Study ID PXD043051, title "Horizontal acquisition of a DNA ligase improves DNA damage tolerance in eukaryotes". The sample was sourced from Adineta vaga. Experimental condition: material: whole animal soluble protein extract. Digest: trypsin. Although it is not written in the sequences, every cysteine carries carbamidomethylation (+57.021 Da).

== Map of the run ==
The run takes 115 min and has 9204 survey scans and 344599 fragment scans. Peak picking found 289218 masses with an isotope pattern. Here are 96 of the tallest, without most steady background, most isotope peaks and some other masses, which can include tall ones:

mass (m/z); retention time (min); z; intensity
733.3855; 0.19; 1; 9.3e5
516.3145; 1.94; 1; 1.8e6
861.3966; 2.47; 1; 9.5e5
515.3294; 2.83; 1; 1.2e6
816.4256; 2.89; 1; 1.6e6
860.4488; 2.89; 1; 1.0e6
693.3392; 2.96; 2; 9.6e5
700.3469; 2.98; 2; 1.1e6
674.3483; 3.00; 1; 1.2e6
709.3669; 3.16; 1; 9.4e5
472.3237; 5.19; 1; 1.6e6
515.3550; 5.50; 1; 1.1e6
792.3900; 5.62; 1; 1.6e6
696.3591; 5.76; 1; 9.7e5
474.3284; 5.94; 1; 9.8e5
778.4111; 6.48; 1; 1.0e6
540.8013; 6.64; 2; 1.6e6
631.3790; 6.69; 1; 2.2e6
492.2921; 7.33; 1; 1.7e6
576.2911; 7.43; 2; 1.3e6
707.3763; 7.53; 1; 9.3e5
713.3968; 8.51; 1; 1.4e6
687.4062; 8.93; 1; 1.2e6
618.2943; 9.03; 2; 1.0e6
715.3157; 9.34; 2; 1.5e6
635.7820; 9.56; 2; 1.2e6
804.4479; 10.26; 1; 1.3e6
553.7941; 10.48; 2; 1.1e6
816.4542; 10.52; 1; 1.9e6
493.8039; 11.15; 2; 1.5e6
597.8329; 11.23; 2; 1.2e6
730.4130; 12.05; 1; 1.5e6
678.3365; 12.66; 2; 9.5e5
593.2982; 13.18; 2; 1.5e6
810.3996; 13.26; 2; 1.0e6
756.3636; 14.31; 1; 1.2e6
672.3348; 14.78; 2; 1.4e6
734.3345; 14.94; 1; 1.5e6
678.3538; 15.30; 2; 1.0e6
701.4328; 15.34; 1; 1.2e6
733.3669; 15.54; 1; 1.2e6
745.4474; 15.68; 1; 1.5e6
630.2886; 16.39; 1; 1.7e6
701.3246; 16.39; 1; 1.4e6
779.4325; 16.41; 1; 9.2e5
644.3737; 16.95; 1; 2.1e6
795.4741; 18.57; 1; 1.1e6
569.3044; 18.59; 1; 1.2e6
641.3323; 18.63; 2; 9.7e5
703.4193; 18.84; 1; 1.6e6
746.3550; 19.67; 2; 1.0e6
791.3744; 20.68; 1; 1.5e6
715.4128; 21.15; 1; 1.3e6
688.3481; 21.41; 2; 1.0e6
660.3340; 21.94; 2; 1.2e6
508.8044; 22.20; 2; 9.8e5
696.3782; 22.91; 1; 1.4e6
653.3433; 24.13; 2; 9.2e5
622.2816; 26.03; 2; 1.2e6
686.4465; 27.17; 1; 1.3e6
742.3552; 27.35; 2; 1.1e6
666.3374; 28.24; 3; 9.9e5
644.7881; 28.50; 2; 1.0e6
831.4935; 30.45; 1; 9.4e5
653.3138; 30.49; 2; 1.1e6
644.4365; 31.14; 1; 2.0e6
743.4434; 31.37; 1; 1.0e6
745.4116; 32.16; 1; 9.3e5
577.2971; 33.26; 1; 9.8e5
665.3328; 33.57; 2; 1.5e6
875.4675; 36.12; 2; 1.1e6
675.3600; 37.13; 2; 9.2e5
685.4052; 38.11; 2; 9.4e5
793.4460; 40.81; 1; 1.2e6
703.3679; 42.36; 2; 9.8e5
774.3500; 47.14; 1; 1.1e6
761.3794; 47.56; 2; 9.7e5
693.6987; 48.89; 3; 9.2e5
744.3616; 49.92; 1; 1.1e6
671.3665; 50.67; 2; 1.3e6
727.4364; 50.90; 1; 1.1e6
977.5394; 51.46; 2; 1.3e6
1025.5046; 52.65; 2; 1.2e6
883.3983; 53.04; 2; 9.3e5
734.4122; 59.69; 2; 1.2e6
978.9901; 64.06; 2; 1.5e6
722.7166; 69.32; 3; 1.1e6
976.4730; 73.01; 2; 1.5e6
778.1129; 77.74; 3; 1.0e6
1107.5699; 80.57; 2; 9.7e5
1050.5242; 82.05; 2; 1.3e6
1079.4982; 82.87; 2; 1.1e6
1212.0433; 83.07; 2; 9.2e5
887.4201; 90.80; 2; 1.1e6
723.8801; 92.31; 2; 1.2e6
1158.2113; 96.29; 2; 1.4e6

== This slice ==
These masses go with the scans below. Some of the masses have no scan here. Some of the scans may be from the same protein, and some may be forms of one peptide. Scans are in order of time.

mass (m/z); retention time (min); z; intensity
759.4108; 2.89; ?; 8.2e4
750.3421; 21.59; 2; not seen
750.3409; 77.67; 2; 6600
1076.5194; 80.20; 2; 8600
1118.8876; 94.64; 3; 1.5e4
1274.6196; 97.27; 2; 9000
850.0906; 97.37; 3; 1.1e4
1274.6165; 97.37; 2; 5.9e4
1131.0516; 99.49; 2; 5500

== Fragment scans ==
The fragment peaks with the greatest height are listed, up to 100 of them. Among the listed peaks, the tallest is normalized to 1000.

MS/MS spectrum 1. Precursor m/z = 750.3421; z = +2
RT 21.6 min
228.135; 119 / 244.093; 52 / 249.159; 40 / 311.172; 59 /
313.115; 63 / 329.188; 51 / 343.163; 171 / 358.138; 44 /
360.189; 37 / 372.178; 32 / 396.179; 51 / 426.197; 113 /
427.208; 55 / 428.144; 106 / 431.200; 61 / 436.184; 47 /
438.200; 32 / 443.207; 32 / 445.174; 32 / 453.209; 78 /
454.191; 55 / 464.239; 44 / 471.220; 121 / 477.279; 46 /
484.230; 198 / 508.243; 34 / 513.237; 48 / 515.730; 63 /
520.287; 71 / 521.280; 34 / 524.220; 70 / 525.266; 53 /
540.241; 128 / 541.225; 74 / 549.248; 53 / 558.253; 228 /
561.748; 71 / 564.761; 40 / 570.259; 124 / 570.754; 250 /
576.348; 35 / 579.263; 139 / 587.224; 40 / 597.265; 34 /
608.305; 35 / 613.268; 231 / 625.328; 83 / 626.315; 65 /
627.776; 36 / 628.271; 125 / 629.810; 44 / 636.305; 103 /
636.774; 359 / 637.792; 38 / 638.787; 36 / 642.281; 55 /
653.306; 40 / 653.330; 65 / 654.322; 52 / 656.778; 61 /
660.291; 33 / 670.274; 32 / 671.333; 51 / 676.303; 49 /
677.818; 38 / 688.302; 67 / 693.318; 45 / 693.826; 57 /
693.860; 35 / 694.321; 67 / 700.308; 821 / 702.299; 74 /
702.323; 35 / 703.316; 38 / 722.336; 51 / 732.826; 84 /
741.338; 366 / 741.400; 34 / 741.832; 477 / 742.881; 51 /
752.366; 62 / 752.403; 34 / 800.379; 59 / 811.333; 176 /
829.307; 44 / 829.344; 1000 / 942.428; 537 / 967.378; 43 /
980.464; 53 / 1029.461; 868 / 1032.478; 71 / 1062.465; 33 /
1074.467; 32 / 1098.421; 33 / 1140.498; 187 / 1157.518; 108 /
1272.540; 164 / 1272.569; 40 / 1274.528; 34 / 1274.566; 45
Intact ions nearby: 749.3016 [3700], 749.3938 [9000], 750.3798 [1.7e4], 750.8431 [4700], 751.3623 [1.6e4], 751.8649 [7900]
Proposed peptide: GGIDQSIESEGHDR
Confidence: 99%
Peak annotations:
m/z 427.21: y3
m/z 484.23: y4
m/z 613.27: y5
m/z 700.31: y6
m/z 829.34: y7
m/z 942.43: y8
m/z 1029.46: y9
m/z 1157.52: y10
m/z 579.26: y10^2
m/z 1272.54: y11
m/z 636.77: y11^2
m/z 693.32: y12^2
m/z 228.14: b3
m/z 343.16: b4
m/z 471.22: b5
m/z 558.25: b6
m/z 671.33: b7
m/z 800.38: b8
m/z 811.33: y7-18
m/z 1140.50: y10-17
m/z 570.26: y10-18^2
m/z 570.75: y10-17^2
m/z 627.78: y11-18^2
m/z 453.21: b5-18
m/z 454.19: b5-17
m/z 540.24: b6-18
m/z 541.23: b6-17
m/z 653.33: b7-18
m/z 741.34: precursor-18^2
m/z 741.83: precursor-17^2
m/z 244.09: internal DQ
m/z 693.83: y12^2 isotope
m/z 694.32: y12^2 2nd isotope

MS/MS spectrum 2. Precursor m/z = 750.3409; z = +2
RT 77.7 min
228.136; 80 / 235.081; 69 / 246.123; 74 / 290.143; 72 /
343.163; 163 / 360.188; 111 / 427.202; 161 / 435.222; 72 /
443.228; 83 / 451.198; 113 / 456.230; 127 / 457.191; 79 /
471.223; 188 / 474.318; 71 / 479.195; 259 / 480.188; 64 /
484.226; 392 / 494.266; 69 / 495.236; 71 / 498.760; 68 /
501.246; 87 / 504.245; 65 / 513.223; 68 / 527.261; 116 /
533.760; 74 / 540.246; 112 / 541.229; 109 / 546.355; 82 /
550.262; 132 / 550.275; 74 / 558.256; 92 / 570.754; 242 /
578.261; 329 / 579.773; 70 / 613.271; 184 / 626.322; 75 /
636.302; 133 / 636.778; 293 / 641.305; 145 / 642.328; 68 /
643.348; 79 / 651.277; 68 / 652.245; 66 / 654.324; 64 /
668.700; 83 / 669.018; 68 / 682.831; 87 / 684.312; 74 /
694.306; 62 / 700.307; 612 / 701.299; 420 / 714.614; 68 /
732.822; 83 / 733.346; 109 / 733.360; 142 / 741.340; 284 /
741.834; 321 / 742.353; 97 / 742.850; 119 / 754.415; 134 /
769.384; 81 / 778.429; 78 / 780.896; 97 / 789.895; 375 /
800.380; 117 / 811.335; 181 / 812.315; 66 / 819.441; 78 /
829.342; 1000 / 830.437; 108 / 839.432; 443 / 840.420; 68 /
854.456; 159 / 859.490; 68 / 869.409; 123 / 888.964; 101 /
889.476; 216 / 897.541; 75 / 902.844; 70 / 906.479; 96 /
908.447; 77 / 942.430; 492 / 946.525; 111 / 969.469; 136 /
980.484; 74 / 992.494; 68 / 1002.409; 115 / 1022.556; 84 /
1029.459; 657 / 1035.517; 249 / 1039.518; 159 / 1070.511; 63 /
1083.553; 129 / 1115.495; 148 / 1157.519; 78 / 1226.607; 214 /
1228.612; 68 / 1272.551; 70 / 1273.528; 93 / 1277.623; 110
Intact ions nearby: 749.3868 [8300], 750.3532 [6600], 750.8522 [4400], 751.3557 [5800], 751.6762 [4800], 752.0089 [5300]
Same precursor as scan 1, but 56 min later. Shared peaks include that scan's y5, y6, y7, y8, y9, y10, y11 and y11^2.
Proposed peptide: GGIDQSIESEGHDR
Confidence: 99%
Peak annotations:
m/z 290.14: y2
m/z 427.20: y3
m/z 484.23: y4
m/z 613.27: y5
m/z 700.31: y6
m/z 829.34: y7
m/z 942.43: y8
m/z 1029.46: y9
m/z 1157.52: y10
m/z 1272.55: y11
m/z 636.78: y11^2
m/z 228.14: b3
m/z 343.16: b4
m/z 471.22: b5
m/z 558.26: b6
m/z 800.38: b8
m/z 811.34: y7-18
m/z 812.32: y7-17
m/z 570.75: y10-17^2
m/z 684.31: y12-18^2
m/z 540.25: b6-18
m/z 541.23: b6-17
m/z 869.41: b9-18
m/z 443.23: a5
m/z 741.34: precursor-18^2
m/z 741.83: precursor-17^2

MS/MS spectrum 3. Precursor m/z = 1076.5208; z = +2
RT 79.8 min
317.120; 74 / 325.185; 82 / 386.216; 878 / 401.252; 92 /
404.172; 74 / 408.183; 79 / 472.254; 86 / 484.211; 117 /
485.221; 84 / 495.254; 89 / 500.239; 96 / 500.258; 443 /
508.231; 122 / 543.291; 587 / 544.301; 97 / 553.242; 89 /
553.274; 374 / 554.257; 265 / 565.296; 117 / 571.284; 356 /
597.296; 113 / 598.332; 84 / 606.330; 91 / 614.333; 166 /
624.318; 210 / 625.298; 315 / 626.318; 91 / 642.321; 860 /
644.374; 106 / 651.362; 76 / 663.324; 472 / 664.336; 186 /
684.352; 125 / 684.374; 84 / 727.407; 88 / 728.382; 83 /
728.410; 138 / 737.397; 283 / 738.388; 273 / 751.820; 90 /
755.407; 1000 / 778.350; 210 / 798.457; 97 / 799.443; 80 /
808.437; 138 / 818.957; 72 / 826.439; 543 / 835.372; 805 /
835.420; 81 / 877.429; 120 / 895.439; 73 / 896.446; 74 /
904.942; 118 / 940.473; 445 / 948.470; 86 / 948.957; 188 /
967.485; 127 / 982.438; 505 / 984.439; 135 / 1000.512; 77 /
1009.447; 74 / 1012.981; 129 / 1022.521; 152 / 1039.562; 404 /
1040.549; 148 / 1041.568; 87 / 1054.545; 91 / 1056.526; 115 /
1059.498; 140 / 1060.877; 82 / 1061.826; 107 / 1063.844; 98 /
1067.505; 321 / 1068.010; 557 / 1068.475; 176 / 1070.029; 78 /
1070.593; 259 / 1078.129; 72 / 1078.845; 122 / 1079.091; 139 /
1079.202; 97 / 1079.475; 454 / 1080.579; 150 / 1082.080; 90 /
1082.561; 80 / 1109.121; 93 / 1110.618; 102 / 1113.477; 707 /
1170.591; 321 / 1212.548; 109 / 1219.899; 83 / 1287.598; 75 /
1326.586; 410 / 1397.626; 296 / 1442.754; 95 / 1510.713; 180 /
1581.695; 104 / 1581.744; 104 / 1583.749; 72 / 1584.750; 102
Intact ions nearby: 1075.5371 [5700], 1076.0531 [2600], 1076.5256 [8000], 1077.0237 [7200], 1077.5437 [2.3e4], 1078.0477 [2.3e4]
Proposed peptide: AGQSGGLALANVMFGDYNPGGR
Confidence: 50%
Other candidates: AGQSGGLAIANVMFGDYNPGGR (prob. 50%)
The sequence fits with Ile and with Leu.
Peak annotations for the first candidate:
m/z 386.22: y4
m/z 500.26: y5
m/z 663.32: y6
m/z 778.35: y7
m/z 835.37: y8
m/z 982.44: y9
m/z 1113.48: y10
m/z 1212.55: y11
m/z 1326.59: y12
m/z 1397.63: y13
m/z 1510.71: y14
m/z 1581.74: y15
m/z 904.94: y18^2
m/z 948.47: y19^2
m/z 571.28: b7
m/z 642.32: b8
m/z 755.41: b9
m/z 826.44: b10
m/z 940.47: b11
m/z 1039.56: b12
m/z 1170.59: b13
m/z 553.27: b7-18
m/z 554.26: b7-17
m/z 624.32: b8-18
m/z 625.30: b8-17
m/z 737.40: b9-18
m/z 738.39: b9-17
m/z 808.44: b10-18
m/z 1022.52: b12-17
m/z 543.29: a7
m/z 727.41: a9
m/z 1067.51: precursor-18^2
m/z 1068.01: precursor-17^2

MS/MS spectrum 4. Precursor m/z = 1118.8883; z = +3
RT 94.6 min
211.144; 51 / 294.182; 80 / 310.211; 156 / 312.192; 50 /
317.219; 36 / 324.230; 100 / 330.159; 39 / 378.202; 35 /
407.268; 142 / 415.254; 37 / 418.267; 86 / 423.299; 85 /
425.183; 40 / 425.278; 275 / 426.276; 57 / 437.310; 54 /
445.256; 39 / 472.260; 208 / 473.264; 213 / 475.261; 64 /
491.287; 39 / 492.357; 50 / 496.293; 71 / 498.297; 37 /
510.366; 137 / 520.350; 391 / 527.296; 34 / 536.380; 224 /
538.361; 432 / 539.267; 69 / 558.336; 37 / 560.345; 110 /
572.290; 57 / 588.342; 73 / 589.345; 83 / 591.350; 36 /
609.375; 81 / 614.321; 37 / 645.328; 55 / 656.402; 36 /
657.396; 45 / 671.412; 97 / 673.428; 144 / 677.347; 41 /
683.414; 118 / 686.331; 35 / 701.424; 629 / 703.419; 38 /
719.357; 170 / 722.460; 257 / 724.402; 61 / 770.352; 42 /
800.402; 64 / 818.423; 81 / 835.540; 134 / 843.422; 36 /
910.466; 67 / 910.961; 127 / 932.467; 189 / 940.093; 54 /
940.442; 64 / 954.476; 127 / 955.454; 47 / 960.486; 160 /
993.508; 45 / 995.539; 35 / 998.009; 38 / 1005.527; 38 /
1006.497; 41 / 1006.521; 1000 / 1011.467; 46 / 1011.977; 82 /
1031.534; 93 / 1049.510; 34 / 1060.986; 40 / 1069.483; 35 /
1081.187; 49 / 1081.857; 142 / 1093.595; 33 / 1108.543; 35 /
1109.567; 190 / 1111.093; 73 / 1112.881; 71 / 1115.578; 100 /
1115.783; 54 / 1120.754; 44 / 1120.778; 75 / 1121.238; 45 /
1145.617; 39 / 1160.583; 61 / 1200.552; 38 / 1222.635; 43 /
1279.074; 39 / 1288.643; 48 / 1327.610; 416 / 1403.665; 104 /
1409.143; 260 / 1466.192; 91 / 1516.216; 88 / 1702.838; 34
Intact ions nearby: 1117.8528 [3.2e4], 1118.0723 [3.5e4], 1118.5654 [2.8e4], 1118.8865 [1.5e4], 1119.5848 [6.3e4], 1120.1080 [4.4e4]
Proposed peptide: LPITIYPASYVDAVSMFDMQMR(+14.02)PSPSNPGR
Confidence: 25%
Other candidates: LPITIYPASYVDAVSMFD(+14.02)MQMRPSPSNPGR (prob. 5%)
Positional isomers that this scan does not fully resolve.
Peak annotations for the first candidate:
m/z 686.33: y12^2
m/z 1011.47: y18^2
m/z 1279.07: y23^2
m/z 1327.61: y24^2
m/z 1409.14: y25^2
m/z 1516.22: y27^2
m/z 1081.19: y29^3
m/z 211.14: b2
m/z 324.23: b3
m/z 425.28: b4
m/z 538.36: b5
m/z 701.42: b6
m/z 1222.64: y11-18
m/z 407.27: b4-18
m/z 520.35: b5-18
m/z 683.41: b6-18
m/z 510.37: a5
m/z 673.43: a6
m/z 1112.88: precursor-18^3
m/z 294.18: internal PIT-18
m/z 312.19: internal PIT
m/z 378.20: internal TIY
m/z 491.29: internal ITIY
m/z 588.34: internal PITIY
m/z 1011.98: y18^2 isotope

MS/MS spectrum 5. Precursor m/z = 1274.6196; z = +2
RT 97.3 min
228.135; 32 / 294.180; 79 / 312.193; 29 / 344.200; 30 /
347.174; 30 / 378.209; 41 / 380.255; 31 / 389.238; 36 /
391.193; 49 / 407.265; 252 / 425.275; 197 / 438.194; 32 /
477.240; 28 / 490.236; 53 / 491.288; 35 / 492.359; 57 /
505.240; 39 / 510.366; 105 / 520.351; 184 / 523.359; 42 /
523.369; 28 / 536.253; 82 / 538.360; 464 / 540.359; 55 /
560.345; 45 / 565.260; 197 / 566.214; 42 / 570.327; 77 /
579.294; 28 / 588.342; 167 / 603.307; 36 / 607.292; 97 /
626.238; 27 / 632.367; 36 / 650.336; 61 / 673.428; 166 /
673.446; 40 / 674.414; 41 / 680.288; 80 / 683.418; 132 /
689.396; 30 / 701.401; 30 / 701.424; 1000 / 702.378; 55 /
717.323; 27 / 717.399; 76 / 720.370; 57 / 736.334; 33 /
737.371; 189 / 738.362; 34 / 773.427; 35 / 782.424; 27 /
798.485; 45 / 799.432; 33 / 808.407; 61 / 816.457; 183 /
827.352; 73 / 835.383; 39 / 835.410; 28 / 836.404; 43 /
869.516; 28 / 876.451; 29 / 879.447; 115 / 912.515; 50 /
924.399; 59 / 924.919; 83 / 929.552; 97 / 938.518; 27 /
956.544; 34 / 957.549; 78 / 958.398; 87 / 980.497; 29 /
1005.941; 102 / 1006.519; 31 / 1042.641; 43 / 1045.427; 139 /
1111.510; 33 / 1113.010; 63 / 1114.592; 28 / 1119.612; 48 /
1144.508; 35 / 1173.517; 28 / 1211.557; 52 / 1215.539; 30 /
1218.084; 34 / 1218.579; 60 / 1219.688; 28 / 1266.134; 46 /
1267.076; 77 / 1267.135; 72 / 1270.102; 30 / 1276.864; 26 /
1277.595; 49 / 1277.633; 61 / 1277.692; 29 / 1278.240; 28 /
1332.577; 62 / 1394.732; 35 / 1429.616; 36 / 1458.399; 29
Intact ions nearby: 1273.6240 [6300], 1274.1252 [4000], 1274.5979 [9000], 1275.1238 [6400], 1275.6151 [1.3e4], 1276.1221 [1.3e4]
Proposed peptide: LPITIYPASYVDAVSMFDMQMR
Confidence: 99%
Peak annotations:
m/z 565.26: y4
m/z 680.29: y5
m/z 827.35: y6
m/z 958.40: y7
m/z 1045.43: y8
m/z 1144.51: y9
m/z 1215.54: y10
m/z 1429.62: y12
m/z 924.40: y16^2
m/z 1005.94: y17^2
m/z 1113.01: y19^2
m/z 1218.08: y21^2
m/z 425.28: b4
m/z 538.36: b5
m/z 701.42: b6
m/z 798.49: b7
m/z 869.52: b8
m/z 956.54: b9
m/z 1119.61: b10
m/z 407.27: b4-18
m/z 520.35: b5-18
m/z 683.42: b6-18
m/z 510.37: a5
m/z 673.43: a6
m/z 294.18: internal PIT-18
m/z 312.19: internal PIT
m/z 491.29: internal ITIY
m/z 588.34: internal PITIY
m/z 1218.58: y21^2 isotope

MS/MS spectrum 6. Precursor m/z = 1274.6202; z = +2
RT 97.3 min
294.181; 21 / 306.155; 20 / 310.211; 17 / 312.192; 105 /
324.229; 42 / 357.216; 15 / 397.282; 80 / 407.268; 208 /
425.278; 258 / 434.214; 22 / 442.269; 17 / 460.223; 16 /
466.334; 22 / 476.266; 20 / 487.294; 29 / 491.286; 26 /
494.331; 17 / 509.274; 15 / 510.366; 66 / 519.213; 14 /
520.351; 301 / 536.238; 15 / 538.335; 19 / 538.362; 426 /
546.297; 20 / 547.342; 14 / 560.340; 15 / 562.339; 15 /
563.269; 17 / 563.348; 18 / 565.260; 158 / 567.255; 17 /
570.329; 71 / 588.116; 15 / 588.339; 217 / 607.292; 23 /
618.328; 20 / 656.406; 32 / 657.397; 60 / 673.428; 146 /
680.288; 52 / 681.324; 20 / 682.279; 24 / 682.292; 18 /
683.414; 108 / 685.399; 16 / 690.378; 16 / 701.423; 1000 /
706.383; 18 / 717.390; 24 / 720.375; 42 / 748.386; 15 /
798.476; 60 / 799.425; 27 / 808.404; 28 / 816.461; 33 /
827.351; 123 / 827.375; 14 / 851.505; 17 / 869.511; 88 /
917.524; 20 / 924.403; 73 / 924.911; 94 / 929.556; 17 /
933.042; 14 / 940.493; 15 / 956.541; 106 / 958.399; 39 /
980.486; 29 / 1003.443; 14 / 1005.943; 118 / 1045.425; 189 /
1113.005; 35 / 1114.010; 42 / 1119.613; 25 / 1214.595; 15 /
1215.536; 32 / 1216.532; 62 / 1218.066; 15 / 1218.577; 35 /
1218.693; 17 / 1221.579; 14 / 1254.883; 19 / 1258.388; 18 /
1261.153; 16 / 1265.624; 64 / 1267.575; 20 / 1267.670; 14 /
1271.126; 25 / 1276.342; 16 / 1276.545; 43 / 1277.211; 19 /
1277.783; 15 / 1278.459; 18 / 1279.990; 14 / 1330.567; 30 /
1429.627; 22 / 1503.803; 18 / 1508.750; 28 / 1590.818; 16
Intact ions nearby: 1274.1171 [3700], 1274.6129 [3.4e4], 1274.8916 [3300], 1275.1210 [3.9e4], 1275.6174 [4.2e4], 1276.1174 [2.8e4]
Same precursor as scan 5 and at about the same time. The peaks in common include that scan's y7, y8, y10, y12, y16^2, y17^2, y19^2 and y21^2.
Proposed peptide: LPITIYPASYVDAVSMFDMQMR
Confidence: 99%
Peak annotations:
m/z 306.16: y2
m/z 434.21: y3
m/z 565.26: y4
m/z 680.29: y5
m/z 827.35: y6
m/z 958.40: y7
m/z 1045.43: y8
m/z 1215.54: y10
m/z 1330.57: y11
m/z 1429.63: y12
m/z 924.40: y16^2
m/z 1005.94: y17^2
m/z 1113.01: y19^2
m/z 1218.07: y21^2
m/z 324.23: b3
m/z 425.28: b4
m/z 538.36: b5
m/z 701.42: b6
m/z 798.48: b7
m/z 869.51: b8
m/z 956.54: b9
m/z 1119.61: b10
m/z 1218.69: b11
m/z 1503.80: b14
m/z 1590.82: b15
m/z 407.27: b4-18
m/z 520.35: b5-18
m/z 683.41: b6-18
m/z 851.51: b8-18
m/z 397.28: a4
m/z 510.37: a5
m/z 673.43: a6
m/z 1265.62: precursor-18^2
m/z 294.18: internal PIT-18
m/z 312.19: internal PIT
m/z 491.29: internal ITIY
m/z 588.34: internal PITIY
m/z 924.91: y16^2 isotope
m/z 1218.58: y21^2 isotope

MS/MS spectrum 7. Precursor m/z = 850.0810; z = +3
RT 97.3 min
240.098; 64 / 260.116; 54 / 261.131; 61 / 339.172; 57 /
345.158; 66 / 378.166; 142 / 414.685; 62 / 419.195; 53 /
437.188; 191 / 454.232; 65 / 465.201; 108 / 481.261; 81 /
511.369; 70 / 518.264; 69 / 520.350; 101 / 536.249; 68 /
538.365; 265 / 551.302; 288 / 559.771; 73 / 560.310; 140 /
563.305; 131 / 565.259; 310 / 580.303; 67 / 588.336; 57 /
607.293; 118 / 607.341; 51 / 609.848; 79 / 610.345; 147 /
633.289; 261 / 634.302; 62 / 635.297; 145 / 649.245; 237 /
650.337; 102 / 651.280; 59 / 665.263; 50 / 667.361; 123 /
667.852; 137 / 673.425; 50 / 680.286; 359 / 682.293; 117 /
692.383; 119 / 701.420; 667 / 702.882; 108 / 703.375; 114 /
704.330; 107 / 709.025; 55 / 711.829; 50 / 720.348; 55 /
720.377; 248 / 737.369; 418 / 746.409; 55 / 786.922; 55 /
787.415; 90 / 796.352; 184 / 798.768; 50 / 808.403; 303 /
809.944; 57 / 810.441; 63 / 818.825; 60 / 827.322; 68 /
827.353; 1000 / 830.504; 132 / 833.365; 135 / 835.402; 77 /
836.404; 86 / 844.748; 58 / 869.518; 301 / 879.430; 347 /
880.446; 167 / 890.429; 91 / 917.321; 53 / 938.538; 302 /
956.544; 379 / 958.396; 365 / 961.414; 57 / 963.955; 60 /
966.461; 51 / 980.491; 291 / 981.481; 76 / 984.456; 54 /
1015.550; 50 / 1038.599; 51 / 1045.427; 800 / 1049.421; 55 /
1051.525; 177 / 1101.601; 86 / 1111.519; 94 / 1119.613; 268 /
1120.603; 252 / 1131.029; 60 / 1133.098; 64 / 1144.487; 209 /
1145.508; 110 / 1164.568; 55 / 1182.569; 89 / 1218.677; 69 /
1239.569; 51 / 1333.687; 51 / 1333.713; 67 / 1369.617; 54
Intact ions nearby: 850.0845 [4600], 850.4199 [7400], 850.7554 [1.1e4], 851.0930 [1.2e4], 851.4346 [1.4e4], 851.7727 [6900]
Same neutral mass as scan 5, in a different charge state and at about the same time. Recurring here: scan 5's b9, b10, y4, y5, y6, y7, y8 and y9.
Proposed peptide: LPITIYPASYVDAVSMFDMQMR
Confidence: 95%
Peak annotations:
m/z 565.26: y4
m/z 680.29: y5
m/z 827.35: y6
m/z 958.40: y7
m/z 1045.43: y8
m/z 1144.49: y9
m/z 538.37: b5
m/z 701.42: b6
m/z 869.52: b8
m/z 956.54: b9
m/z 1119.61: b10
m/z 1218.68: b11
m/z 1333.71: b12
m/z 520.35: b5-18
m/z 938.54: b9-18
m/z 1101.60: b10-18
m/z 673.43: a6
m/z 378.17: internal YVD
m/z 419.20: internal YPAS
m/z 465.20: internal SYVD
m/z 518.26: internal PASYV
m/z 588.34: internal PITIY
m/z 633.29: internal PASYVD

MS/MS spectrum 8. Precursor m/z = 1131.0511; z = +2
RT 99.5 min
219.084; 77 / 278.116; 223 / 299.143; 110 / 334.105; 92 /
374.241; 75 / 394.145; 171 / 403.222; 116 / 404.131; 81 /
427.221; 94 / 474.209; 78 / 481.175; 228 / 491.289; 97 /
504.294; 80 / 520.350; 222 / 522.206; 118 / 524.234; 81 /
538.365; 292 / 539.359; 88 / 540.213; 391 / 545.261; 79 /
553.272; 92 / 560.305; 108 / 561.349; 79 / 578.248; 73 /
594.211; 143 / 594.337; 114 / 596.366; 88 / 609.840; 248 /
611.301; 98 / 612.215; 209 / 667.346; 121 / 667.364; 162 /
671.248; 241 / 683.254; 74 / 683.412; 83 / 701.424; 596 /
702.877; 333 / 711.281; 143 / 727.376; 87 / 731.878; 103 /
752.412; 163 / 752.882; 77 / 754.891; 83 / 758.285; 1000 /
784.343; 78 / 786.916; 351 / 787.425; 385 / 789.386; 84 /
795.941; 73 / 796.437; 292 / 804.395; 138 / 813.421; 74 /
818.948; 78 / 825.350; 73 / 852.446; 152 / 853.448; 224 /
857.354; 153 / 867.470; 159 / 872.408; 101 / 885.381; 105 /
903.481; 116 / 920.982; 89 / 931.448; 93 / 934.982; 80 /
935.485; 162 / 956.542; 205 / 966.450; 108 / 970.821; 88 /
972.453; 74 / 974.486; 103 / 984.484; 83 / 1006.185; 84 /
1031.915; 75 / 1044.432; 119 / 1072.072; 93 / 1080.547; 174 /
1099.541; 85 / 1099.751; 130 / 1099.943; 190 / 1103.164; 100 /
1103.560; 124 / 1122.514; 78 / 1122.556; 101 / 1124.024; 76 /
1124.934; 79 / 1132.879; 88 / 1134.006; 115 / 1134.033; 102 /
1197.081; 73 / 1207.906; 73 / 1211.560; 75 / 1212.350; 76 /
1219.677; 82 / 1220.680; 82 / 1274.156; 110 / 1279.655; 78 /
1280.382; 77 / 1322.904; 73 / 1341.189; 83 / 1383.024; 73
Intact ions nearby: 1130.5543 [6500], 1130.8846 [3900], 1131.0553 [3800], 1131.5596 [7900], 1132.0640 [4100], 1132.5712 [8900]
Relative to scan 7, the neutral mass is about 287.13 Da lighter. The peaks in common include scan 7's b5, b6 and b9. Shifted by that mass: scan 7's y6 to 540.21 (y4 here), y7 to 671.25 (y5 here), y8 to 758.29 (y6 here), y9 to 857.35 (y7 here).
Proposed peptide: LPITIYPASYVDAVSMFDMQ
Confidence: 90%
Peak annotations:
m/z 278.12: y2
m/z 540.21: y4
m/z 671.25: y5
m/z 758.29: y6
m/z 857.35: y7
m/z 538.37: b5
m/z 701.42: b6
m/z 956.54: b9
m/z 522.21: y4-18
m/z 520.35: b5-18
m/z 683.41: b6-18
m/z 394.15: internal MFD
m/z 481.18: internal SMFD
m/z 491.29: internal ITIY

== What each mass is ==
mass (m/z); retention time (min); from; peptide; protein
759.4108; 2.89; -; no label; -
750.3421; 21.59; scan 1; GGIDQSIESEGHDR; Fibronectin type III-like domain-containing protein (A0A813V7H8)
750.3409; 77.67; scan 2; GGIDQSIESEGHDR; Fibronectin type III-like domain-containing protein (A0A813V7H8)
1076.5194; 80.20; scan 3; AGQSGGLALANVMFGDYNPGGR (I or L uncertain); Fibronectin type III-like domain-containing protein (A0A813V7H8)
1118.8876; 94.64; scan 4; LPITIYPASYVDAVSMFDMQMR(+14.02)PSPSNPGR (only a guess); Fibronectin type III-like domain-containing protein (A0A813V7H8), if the peptide is right
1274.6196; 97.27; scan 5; LPITIYPASYVDAVSMFDMQMR; Fibronectin type III-like domain-containing protein (A0A813V7H8)
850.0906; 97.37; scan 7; LPITIYPASYVDAVSMFDMQMR; Fibronectin type III-like domain-containing protein (A0A813V7H8)
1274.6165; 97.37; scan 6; LPITIYPASYVDAVSMFDMQMR; Fibronectin type III-like domain-containing protein (A0A813V7H8)
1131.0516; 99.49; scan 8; LPITIYPASYVDAVSMFDMQ; Fibronectin type III-like domain-containing protein (A0A813V7H8)

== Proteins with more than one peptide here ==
- Scans 1, 2, 3, 5, 6, 7 and 8: 4 peptides of Fibronectin type III-like domain-containing protein (XAT740_LOCUS4974, A0A813V7H8, Adineta ricciae). These scans cover residues 483-496 and 550-593 of its 756 residues. Scan 4 may belong here too.